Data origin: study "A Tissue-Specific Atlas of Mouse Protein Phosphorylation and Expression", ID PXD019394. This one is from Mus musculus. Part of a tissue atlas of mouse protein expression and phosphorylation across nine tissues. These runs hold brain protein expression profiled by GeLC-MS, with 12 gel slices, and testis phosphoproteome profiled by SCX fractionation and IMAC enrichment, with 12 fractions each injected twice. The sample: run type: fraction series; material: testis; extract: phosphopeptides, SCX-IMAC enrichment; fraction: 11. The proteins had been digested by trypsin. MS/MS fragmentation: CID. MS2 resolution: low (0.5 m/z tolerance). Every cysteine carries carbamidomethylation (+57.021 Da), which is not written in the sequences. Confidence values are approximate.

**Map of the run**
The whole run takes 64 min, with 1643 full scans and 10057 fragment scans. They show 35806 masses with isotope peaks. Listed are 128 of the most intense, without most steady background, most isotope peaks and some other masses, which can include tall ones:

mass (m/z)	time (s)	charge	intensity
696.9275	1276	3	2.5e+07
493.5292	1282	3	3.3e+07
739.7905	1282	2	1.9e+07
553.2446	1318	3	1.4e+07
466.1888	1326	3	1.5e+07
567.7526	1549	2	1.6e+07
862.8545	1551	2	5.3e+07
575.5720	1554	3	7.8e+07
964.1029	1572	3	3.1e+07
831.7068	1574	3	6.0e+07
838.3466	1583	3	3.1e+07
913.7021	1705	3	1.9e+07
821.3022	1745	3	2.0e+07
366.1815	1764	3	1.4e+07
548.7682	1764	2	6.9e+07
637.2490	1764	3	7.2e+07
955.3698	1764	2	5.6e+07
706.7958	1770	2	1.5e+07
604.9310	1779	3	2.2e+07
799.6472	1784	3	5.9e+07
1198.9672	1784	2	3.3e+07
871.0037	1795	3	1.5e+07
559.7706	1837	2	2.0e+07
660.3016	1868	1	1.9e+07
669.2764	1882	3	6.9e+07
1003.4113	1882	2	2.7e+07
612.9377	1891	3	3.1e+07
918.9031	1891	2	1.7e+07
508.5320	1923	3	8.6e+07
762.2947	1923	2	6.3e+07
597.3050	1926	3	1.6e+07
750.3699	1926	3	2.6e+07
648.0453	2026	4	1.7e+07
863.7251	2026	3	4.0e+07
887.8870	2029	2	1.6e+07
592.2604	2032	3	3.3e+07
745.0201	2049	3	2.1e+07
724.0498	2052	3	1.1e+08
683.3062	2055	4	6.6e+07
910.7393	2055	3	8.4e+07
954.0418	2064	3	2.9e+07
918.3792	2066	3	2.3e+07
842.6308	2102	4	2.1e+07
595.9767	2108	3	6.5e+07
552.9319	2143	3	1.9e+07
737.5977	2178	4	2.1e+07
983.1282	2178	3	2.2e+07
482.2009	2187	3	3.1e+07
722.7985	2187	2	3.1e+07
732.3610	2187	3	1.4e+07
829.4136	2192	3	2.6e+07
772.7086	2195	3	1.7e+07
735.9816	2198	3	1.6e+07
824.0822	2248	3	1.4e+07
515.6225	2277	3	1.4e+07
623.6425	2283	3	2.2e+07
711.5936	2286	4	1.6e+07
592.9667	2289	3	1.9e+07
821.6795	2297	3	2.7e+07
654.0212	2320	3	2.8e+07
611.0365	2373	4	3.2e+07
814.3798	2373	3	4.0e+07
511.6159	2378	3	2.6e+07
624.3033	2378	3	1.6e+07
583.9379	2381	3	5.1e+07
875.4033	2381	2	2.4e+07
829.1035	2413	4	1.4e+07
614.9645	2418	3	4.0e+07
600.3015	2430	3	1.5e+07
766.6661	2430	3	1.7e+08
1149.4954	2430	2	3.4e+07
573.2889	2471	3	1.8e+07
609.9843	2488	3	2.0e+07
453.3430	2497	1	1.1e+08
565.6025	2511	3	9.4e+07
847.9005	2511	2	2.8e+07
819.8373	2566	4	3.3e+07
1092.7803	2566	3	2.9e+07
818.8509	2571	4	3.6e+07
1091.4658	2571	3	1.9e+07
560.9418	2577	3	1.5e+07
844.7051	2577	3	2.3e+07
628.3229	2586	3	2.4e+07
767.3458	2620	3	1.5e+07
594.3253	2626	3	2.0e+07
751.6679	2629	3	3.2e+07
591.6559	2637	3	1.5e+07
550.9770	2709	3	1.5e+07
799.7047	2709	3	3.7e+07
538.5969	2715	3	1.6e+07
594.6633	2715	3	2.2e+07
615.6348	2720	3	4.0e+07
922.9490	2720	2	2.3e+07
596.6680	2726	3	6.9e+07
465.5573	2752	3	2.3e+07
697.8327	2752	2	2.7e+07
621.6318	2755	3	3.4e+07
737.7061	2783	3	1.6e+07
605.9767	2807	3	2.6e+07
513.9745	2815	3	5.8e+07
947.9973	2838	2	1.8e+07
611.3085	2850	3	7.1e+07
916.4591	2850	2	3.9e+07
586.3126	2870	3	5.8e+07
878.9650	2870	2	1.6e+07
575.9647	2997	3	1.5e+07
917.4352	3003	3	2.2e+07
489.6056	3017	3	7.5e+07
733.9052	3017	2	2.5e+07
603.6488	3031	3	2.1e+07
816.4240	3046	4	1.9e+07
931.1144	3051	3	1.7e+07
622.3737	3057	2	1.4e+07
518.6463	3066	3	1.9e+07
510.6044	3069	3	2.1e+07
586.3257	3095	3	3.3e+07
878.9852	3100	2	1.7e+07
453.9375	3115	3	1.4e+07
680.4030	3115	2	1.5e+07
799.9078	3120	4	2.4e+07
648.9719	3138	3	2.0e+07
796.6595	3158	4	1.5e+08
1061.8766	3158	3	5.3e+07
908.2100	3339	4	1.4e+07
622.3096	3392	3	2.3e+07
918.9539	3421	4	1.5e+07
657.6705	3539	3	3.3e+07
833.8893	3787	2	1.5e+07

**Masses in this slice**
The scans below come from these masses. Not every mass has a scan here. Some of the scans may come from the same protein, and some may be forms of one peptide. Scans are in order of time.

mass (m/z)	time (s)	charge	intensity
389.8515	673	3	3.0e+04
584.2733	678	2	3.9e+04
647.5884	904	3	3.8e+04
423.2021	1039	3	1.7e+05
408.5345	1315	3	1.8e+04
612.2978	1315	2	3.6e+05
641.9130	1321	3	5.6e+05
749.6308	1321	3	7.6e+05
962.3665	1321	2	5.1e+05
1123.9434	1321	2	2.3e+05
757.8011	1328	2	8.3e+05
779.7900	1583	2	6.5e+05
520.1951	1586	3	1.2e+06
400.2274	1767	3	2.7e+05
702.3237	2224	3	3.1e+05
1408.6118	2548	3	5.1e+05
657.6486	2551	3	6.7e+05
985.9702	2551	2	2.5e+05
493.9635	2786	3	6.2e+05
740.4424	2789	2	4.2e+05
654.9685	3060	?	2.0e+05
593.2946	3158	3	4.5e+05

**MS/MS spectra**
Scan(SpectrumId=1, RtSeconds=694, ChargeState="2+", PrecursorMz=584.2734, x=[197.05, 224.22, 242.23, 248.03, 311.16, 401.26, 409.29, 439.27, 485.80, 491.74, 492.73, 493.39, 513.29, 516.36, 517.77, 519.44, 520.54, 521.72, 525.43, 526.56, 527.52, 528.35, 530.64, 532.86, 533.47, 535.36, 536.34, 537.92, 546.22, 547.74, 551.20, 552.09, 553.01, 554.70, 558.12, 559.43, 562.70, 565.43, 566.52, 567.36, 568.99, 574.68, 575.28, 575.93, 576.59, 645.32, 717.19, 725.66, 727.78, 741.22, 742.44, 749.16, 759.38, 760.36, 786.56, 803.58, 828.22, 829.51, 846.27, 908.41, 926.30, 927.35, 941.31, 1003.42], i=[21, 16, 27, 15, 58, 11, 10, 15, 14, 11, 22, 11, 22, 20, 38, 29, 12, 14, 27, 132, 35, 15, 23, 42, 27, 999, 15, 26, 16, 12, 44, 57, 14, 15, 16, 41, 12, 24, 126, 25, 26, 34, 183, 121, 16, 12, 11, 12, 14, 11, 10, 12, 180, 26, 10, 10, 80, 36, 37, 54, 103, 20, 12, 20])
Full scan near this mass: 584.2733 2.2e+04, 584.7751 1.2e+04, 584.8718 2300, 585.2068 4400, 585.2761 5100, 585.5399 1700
Leading candidate: LKS[+79.9663]PENGNTK
Match probability: 99%
Fragment ions: parent-H3PO4^2 at 535.36 | parent-H2O^2 at 575.28 | y7 at 759.38 | y8 at 926.30 | y8-H3PO4 at 828.22 | b3-H3PO4 at 311.16 | y8-H2O at 908.41 | y5 at 533.47 | b2 at 242.23 | y7 13C at 760.36 | b9-H2O at 1003.42 | y8 13C at 927.35

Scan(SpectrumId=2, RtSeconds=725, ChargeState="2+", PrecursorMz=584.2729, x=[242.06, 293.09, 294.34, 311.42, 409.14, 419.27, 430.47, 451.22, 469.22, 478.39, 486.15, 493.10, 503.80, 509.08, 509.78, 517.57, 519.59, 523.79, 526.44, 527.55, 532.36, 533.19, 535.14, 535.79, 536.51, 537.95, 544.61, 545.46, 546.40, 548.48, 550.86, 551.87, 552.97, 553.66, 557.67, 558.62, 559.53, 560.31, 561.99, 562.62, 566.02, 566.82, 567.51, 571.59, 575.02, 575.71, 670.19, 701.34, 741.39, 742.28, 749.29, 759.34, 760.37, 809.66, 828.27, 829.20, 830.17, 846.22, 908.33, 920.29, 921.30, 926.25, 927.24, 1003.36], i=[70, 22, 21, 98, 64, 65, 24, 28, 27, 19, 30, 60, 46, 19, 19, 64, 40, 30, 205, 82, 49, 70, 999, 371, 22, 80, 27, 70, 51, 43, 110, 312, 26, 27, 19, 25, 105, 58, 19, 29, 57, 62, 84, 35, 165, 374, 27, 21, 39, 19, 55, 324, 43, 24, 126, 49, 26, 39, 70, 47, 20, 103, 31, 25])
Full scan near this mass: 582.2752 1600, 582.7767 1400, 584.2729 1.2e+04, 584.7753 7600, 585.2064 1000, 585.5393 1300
Same precursor as scan 1. The peaks in common include that scan's b2, y5, y7 and y8.
Leading candidate: LKS[+79.9663]PENGNTK
Match probability: 99%
Fragment ions: parent-H3PO4^2 at 535.14 | y7 at 759.34 | parent-H2O^2 at 575.02 | y8-H3PO4 at 828.27 | y8 at 926.25 | y5 at 533.19 | b2 at 242.06 | y8-H2O at 908.33 | y4 at 419.27 | b3 at 409.14 | b6 at 749.29 | y8-H3PO4 13C at 829.20 | b8 at 920.29 | y7 13C at 760.37 | y7-H2O at 741.39 | y8 13C at 927.24 | b9-H2O at 1003.36 | b8 13C at 921.30

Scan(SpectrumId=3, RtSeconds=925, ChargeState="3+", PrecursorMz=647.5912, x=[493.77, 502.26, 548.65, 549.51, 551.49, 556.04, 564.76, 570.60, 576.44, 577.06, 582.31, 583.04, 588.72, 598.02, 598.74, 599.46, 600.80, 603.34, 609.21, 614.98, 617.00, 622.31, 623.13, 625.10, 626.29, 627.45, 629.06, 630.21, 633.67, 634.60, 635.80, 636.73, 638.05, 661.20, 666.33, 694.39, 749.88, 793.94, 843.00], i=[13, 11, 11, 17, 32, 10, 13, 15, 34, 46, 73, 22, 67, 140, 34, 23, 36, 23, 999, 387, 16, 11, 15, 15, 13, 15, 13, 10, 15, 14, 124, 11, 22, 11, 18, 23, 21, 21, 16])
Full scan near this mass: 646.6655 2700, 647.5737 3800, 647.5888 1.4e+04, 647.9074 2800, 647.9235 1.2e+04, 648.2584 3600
Leading candidate: QKS[+79.9663]VSDDDS[+79.9663]EETQKGK
Match probability: 35%
Next best: QKSVS[+79.9663]DDDS[+79.9663]EETQKGK (prob. 30%); QKS[+79.9663]VSDDDSEET[+79.9663]QKGK (prob. 10%); QKSVS[+79.9663]DDDSEET[+79.9663]QKGK (prob. 10%)
Fragment ions for the first candidate: y10^2 at 609.21 | parent-H3PO4^3 at 614.98 | b10-H3PO4^2 at 577.06 | y9^2 at 551.49 | y14-H3PO4^2 at 793.94

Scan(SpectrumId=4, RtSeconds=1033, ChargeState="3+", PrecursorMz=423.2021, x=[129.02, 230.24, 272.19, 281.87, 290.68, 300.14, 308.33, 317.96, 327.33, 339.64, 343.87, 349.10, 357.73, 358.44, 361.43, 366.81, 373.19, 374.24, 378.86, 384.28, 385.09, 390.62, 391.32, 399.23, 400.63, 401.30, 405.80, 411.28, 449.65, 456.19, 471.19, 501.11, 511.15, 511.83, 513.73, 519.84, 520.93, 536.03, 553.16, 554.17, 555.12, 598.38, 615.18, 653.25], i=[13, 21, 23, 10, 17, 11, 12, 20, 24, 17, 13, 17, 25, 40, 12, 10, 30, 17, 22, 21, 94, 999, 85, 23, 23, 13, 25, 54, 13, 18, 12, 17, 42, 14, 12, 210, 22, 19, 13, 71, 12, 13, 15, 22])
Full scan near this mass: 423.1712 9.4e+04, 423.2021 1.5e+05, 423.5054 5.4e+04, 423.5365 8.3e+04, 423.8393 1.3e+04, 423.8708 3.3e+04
Leading candidate: TKPSSNVT[+79.9663]PEK
Match probability: 99%
Fragment ions: parent-H3PO4^3 at 390.62 | y9^2 at 519.84 | y4 at 554.17 | y3 at 373.19 | b7^2 at 357.73 | b8-H3PO4^2 at 399.23 | y7-H3PO4^2 at 378.86 | y5 at 653.25 | b2 at 230.24 | y6^2 at 384.28 | y4 13C at 555.12

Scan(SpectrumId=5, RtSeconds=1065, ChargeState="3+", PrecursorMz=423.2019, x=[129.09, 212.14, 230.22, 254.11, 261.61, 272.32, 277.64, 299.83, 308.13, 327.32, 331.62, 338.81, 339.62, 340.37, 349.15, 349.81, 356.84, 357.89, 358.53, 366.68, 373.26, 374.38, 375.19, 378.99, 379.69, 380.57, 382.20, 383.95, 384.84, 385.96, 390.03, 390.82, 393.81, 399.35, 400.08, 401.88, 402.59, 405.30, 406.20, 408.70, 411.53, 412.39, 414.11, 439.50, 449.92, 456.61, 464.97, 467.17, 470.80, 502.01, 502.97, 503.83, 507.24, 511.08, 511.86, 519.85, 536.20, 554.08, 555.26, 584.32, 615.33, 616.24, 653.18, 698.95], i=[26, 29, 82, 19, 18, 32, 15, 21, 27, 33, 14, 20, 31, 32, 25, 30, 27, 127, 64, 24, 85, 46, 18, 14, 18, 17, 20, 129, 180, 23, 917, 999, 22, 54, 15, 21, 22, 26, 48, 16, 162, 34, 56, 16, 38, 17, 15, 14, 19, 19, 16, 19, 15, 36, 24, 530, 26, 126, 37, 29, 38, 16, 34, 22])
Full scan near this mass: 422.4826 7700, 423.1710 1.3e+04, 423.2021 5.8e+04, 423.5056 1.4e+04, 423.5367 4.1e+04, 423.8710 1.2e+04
The same precursor as scan 4. The peaks in common include that scan's b2, b7^2, y3, y4, y5 and y9^2.
Leading candidate: TKPSSNVT[+79.9663]PEK
Match probability: 99%
Fragment ions: parent-H3PO4^3 at 390.82 | y9^2 at 519.85 | b7^2 at 357.89 | y4 at 554.08 | y3 at 373.26 | b2 at 230.22 | b4 at 414.11 | b8-H3PO4^2 at 399.35 | b6 at 615.33 | y5 at 653.18 | b2-H2O at 212.14 | b6^2 at 308.13 | y4-H2O at 536.20 | b6 13C at 616.24

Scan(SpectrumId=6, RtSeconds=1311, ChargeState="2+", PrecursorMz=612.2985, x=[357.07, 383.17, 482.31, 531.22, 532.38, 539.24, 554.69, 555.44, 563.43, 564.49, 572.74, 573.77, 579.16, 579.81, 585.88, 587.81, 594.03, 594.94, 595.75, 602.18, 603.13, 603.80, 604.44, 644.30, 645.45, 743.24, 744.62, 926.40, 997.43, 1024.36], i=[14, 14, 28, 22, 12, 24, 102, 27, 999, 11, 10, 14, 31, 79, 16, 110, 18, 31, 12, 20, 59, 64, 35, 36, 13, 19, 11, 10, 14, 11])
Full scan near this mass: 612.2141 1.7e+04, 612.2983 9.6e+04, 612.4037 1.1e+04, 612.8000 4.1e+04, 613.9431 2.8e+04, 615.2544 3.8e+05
Leading candidate: KANS[+79.9663]VINNQR
Match probability: 99%
Fragment ions: parent-H3PO4^2 at 563.43 | parent-H2O^2 at 603.13 | y5 at 644.30 | b5-H3PO4 at 482.31 | y9-H2O^2 at 539.24 | y4 at 531.22 | b4-H3PO4 at 383.17 | y9-H3PO4 at 997.43 | y5 13C at 645.45 | y8-H3PO4 at 926.40

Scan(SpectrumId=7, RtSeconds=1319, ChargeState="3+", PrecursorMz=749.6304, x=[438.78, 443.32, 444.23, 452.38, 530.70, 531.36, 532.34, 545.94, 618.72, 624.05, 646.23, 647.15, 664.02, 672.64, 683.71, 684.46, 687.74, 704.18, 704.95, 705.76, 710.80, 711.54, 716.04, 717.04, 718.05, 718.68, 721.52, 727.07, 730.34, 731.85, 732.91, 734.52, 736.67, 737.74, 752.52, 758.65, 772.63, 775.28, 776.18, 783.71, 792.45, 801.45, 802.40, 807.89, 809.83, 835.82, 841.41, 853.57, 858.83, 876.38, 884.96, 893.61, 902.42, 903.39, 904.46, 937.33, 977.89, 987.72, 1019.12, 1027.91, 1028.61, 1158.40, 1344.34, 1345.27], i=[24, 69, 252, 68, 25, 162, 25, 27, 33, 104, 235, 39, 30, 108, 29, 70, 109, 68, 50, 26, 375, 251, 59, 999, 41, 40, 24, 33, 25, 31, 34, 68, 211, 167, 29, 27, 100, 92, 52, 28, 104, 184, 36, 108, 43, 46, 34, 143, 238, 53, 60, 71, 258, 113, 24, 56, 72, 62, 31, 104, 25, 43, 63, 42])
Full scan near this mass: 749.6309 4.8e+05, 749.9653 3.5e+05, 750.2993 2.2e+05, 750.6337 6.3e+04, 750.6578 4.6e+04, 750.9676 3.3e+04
Leading candidate: RQSSSSAGDS[+79.9663]DGEQEDSPATR
Match probability: 98%
Fragment ions: parent-H3PO4^3 at 717.04 | b17^2 at 902.42 | y4 at 444.23 | b16^2 at 858.83 | y6 at 646.23 | b14^2 at 736.67 | b15^2 at 801.45 | y5 at 531.36 | b17-H3PO4^2 at 853.57 | b14-H3PO4^2 at 687.74 | b13^2 at 672.64 | y15^2 at 807.89 | b13-H3PO4^2 at 624.05 | b15-H2O^2 at 792.45 | b20-H2O^2 at 1027.91 | y14^2 at 772.63 | y7 at 775.28 | b7 at 704.18 | b13 at 1344.34 | b19-H3PO4^2 at 937.33 | b9 at 876.38 | y7 13C at 776.18 | b11 at 1158.40 | b16-H3PO4^2 at 809.83 | b13 13C at 1345.27 | y6 13C at 647.15 | b15-H3PO4^2 at 752.52 | y5 13C at 532.34 | b11-H3PO4^2 at 530.70

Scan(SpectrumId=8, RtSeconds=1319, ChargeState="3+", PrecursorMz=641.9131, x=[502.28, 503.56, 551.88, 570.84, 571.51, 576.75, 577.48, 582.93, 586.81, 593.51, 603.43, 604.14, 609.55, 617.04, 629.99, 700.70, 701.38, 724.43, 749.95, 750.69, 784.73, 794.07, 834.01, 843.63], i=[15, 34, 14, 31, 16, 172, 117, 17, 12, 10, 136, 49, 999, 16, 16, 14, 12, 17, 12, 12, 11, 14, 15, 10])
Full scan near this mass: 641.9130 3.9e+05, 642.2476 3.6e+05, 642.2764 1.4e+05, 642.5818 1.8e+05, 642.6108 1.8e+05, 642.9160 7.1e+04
Leading candidate: [-17.0265]-QKSVS[+79.9663]DDDS[+79.9663]EETQKGK
Match probability: 40%
Next best: [-17.0265]-QKSVS[+79.9663]DDDSEET[+79.9663]QKGK (prob. 30%); [-17.0265]-QKS[+79.9663]VSDDDS[+79.9663]EETQKGK (prob. 10%); [-17.0265]-QKS[+79.9663]VSDDDSEET[+79.9663]QKGK (prob. 5%)
Fragment ions for the first candidate: parent-H3PO4^3 at 609.55

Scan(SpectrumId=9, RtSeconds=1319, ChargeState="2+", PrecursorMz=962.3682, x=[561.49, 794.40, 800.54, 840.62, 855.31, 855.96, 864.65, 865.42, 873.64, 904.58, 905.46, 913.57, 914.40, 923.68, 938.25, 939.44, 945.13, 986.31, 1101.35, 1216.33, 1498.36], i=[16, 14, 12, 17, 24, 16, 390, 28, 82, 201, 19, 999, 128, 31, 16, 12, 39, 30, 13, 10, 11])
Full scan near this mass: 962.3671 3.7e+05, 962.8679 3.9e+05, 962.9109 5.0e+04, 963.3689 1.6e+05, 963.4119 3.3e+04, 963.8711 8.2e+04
Leading candidate: [-17.0265]-QKSVS[+79.9663]DDDS[+79.9663]EETQKGK
Match probability: 50%
Next best: [-17.0265]-QKS[+79.9663]VSDDDS[+79.9663]EETQKGK (prob. 25%); [-17.0265]-QKSVS[+79.9663]DDDSEET[+79.9663]QKGK (prob. 5%)
Fragment ions for the first candidate: parent-H3PO4^2 at 913.57 | y8 at 986.31 | b8 at 938.25

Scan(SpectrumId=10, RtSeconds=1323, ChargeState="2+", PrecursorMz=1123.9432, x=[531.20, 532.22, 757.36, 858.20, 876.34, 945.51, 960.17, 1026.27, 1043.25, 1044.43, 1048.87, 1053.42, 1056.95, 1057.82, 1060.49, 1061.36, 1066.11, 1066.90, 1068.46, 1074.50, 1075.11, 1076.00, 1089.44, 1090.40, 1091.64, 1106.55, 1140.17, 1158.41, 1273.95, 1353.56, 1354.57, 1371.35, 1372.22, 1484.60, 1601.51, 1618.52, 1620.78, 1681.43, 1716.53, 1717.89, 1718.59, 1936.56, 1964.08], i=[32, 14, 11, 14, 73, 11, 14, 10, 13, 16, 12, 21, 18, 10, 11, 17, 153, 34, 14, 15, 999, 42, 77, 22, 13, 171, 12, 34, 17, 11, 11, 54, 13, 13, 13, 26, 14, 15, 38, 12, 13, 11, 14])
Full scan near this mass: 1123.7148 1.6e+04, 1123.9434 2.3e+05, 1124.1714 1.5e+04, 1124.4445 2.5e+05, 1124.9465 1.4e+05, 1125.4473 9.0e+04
Same neutral mass as scan 7, at another charge and at about the same time. Recurring here: that scan's b9, b11 and y5.
Leading candidate: RQSSSSAGDS[+79.9663]DGEQEDSPATR
Match probability: 90%
Fragment ions: parent-H3PO4^2 at 1075.11 | y10 at 1089.44 | b9 at 876.34 | y12 at 1371.35 | b16 at 1716.53 | b11 at 1158.41 | y5 at 531.20 | b16-H3PO4 at 1618.52 | y10 13C at 1090.40 | y5 13C at 532.22 | y12 13C at 1372.22 | b15 at 1601.51

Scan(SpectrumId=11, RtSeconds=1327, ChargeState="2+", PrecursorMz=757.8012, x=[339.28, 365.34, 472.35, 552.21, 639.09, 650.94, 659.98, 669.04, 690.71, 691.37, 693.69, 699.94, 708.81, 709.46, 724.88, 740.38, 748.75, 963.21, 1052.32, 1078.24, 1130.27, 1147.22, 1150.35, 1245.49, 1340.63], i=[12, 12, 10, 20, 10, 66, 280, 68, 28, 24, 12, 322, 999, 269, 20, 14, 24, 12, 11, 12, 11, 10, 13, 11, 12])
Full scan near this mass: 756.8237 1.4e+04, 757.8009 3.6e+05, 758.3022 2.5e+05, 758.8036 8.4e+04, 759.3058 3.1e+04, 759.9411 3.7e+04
Leading candidate: RLS[+79.9663]DSS[+79.9663]TKDSMK
Match probability: 60%
Next best: RLS[+79.9663]DSST[+79.9663]KDSMK (prob. 25%); RLS[+79.9663]DS[+79.9663]STKDSMK (prob. 10%)
Fragment ions for the first candidate: parent-H3PO4^2 at 708.81 | y6 at 709.46 | y6-H2O at 691.37 | parent-H2O^2 at 748.75 | b4 at 552.21 | b9 at 1150.35 | b3-H3PO4 at 339.28 | b9-H3PO4 at 1052.32

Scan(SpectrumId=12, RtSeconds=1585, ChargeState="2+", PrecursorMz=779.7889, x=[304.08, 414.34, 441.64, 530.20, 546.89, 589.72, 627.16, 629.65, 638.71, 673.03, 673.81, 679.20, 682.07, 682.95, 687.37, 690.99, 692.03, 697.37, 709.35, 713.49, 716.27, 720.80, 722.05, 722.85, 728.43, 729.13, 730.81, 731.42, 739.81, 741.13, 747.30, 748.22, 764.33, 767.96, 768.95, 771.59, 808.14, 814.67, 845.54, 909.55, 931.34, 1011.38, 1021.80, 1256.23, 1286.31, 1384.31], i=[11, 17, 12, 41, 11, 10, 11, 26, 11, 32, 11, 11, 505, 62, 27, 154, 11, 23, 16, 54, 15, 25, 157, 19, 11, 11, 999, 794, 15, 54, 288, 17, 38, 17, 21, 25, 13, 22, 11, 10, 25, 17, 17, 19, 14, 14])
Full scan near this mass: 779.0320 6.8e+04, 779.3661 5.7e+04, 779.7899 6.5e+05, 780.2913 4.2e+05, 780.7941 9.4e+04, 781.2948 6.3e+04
Leading candidate: KGS[+79.9663]WGHES[+79.9663]PEER
Match probability: 99%
Fragment ions: parent-H3PO4^2 at 730.81 | y4 at 530.20 | b7-H3PO4 at 764.33 | y10^2 at 687.37 | b8-H3PO4 at 931.34 | parent-NH3^2 at 771.59 | y5 at 697.37 | y6-H3PO4 at 728.43

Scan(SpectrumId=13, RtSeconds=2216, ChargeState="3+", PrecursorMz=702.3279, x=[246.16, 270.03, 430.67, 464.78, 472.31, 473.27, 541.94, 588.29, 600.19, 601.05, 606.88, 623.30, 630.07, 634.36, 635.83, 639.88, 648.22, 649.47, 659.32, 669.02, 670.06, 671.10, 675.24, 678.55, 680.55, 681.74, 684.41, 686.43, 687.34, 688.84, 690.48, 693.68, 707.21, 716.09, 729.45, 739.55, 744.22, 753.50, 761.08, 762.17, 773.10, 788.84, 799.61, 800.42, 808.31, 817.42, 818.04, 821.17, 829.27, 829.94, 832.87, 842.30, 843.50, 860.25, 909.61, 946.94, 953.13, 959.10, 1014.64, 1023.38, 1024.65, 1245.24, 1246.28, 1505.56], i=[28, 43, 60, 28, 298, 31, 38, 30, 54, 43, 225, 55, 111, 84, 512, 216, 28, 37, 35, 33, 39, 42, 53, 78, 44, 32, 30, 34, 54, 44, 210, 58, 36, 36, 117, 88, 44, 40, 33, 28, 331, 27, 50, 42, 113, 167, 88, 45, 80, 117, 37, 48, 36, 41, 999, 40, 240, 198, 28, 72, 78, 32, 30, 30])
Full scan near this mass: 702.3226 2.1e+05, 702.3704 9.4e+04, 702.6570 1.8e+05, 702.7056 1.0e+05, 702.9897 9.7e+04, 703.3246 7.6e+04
Leading candidate: STVCINGNHVYMEQPEAR
Match probability: 90%
Fragment ions: y15^2 at 909.61 | y13^2 at 773.10 | y4 at 472.31 | y15^3 at 606.88 | y16^3 at 639.88 | y16^2 at 959.10 | b14^2 at 817.42 | y6 at 729.45 | b14-H2O^2 at 808.31 | y10^2 at 630.07 | y14^2 or b8-NH3 at 829.27 | y8 at 1023.38 | b11^2 at 623.30 | y11^2 at 687.34 | b6 at 675.24 | b12^2 at 688.84 | b13^2 at 753.50 | b10^2 at 541.94 | y12^2 at 716.09 | y4 13C at 473.27 | b13 at 1505.56 | y2 at 246.16

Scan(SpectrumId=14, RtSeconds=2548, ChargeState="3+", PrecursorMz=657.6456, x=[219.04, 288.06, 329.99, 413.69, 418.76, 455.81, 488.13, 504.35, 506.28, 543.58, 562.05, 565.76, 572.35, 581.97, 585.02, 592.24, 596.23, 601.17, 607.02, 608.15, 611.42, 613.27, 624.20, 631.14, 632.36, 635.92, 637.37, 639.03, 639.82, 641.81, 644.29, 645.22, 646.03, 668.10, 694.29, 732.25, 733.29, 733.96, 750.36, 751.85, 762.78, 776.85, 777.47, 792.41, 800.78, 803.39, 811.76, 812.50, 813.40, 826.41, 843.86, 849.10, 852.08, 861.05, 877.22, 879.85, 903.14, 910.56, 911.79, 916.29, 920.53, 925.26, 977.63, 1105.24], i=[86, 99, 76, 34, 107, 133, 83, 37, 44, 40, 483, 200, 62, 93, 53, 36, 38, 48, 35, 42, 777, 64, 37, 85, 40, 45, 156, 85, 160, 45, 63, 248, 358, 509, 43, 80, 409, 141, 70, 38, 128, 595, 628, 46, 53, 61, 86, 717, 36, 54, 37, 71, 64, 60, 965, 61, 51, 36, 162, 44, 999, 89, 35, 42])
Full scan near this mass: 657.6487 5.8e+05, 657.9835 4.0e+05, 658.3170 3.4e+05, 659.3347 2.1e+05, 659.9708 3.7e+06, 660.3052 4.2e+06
Leading candidate: MSEASMIVPDTDRYTVR
Match probability: 99%
Fragment ions: y16^2 at 920.53 | y15^2 at 877.22 | y10^2 at 611.42 | y14^2 at 812.50 | y13^2 at 776.85 | y11^2 at 668.10 | y9^2 at 562.05 | y12^2 at 733.29 | b6 at 637.37 | y7^2 at 455.81 | b11^2 at 581.97 | b2 at 219.04 | b12^2 at 639.03 | b5-H2O at 488.13 | b7-H2O at 732.25 | b3-H2O at 329.99 | b7 at 750.36 | y6-NH3 at 792.41 | b5 at 506.28 | y5 at 694.29 | y7 at 910.56

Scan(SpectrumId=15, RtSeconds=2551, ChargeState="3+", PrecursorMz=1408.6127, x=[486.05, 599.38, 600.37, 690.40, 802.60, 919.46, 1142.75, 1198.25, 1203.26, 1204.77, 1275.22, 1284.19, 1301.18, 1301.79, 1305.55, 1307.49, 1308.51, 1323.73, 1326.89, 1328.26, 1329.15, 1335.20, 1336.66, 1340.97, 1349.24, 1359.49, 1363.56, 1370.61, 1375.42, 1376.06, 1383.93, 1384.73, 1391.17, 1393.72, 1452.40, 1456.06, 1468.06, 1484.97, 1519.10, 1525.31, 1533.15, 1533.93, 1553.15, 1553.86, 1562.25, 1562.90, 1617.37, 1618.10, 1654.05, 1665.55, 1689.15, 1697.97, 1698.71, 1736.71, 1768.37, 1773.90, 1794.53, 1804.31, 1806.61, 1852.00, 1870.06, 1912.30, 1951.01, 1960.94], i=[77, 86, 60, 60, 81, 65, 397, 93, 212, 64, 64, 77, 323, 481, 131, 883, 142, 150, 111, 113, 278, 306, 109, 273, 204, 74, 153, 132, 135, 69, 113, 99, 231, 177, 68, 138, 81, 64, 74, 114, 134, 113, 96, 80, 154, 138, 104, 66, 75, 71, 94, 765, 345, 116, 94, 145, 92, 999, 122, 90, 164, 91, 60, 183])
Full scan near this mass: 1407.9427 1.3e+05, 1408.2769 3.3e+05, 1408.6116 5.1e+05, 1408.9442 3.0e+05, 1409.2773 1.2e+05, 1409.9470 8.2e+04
Leading candidate: NSTPSEPDSGQGPPAEEEEGEEEAAKEEAEAQ[+0.9840]GVRDHESL isolated at M+1
Match probability: 80%
Fragment ions: y34^2 at 1804.31 | y37^3 at 1307.49 | y32^2 at 1697.97 | y37-H2O^3 at 1301.79 | y21^2 at 1142.75 | y15 at 1698.71 | y37^2 at 1960.94 | b36^2 at 1870.06 | y29^2 at 1562.25 | b28^2 at 1456.06 | y39^3 at 1370.61 | b26^2 at 1326.89 | y24^2 at 1336.66 | y30-H2O^2 at 1617.37 | y29-H2O^2 at 1553.15 | y36^2 at 1912.30 | b6-NH3 at 599.38 | y36^3 at 1275.22 | y27^2 at 1484.97

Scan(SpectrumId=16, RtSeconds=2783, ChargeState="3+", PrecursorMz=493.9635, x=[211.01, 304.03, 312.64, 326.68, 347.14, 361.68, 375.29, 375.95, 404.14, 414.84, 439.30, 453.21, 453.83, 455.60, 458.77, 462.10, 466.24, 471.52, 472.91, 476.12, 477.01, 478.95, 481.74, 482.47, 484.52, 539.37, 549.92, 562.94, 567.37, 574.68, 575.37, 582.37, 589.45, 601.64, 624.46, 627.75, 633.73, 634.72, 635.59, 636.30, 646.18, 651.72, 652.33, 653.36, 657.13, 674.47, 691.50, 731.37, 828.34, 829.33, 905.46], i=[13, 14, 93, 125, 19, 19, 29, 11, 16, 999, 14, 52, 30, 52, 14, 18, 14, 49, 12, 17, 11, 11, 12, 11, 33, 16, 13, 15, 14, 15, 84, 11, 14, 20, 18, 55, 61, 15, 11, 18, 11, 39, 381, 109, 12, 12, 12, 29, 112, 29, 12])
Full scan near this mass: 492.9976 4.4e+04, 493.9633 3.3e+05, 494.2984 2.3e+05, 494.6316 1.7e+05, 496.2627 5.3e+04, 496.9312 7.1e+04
Leading candidate: VDKPVLPGVLDISK
Match probability: 99%
Fragment ions: y8^2 at 414.84 | b6 at 652.33 | b6^2 at 326.68 | y8 at 828.34 | b6 13C at 653.36 | y5 at 575.37 | y12^2 at 633.73 | b9^2 at 453.21 | y9^2 at 471.52 | b7^2 at 375.29 | y8 13C at 829.33 | y7 at 731.37

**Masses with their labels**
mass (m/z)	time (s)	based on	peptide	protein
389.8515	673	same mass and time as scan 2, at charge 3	LKS[+79.9663]PENGNTK	Tdrd1
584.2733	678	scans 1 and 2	LKS[+79.9663]PENGNTK	Tdrd1
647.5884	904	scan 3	QKS[+79.9663]VSDDDS[+79.9663]EETQKGK (site uncertain)	Sycp2
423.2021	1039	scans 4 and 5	TKPSSNVT[+79.9663]PEK	Tdrd1
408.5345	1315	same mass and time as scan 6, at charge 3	KANS[+79.9663]VINNQR	Sycp2
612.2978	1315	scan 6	KANS[+79.9663]VINNQR	Sycp2
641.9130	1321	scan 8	[-17.0265]-QKSVS[+79.9663]DDDS[+79.9663]EETQKGK (site uncertain)	Sycp2
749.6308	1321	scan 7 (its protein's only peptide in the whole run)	RQSSSSAGDS[+79.9663]DGEQEDSPATR	Naa38 (rests on one peptide)
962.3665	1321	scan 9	[-17.0265]-QKSVS[+79.9663]DDDS[+79.9663]EETQKGK (site uncertain)	Sycp2
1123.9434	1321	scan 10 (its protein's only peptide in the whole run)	RQSSSSAGDS[+79.9663]DGEQEDSPATR	Naa38 (rests on one peptide)
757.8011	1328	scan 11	RLS[+79.9663]DSS[+79.9663]TKDSMK (site uncertain)	Rab11fip1
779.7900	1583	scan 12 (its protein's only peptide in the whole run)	KGS[+79.9663]WGHES[+79.9663]PEER	Gpatch8 (rests on one peptide)
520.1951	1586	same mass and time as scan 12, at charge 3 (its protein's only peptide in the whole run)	KGS[+79.9663]WGHES[+79.9663]PEER	Gpatch8 (rests on one peptide)
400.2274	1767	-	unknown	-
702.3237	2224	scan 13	STVCINGNHVYMEQPEAR	Rab11fip1
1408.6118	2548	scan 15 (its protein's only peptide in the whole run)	NSTPSEPDSGQGPPAEEEEGEEEAAKEEAEAQ[+0.9840]GVRDHESL isolated at M+1 (uncertain)	Hdgf, if the peptide is right (rests on one peptide)
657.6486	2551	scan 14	MSEASMIVPDTDRYTVR	Sycp2
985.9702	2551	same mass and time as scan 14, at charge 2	MSEASMIVPDTDRYTVR	Sycp2
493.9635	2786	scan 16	VDKPVLPGVLDISK	Sycp2
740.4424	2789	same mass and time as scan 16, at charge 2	VDKPVLPGVLDISK	Sycp2
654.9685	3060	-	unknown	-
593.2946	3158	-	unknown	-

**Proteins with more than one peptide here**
- Scans 1, 2, 4 and 5: 2 peptides of Tudor domain-containing protein 1 (Tdrd1, Q99MV1). These scans cover residues 47-56 and 121-131 of its 1172 residues.
- Scans 3, 6, 8, 9, 14 and 16: 4 peptides of Synaptonemal complex protein 2 (Sycp2, Q9CUU3). These scans cover residues 470-486, 584-597, 642-657 and 1180-1189 of its 1500 residues.
- Scans 11 and 13: 2 peptides of Rab11 family-interacting protein 1 (Rab11fip1, Q9D620). These scans cover residues 316-333 and 381-392 of its 645 residues.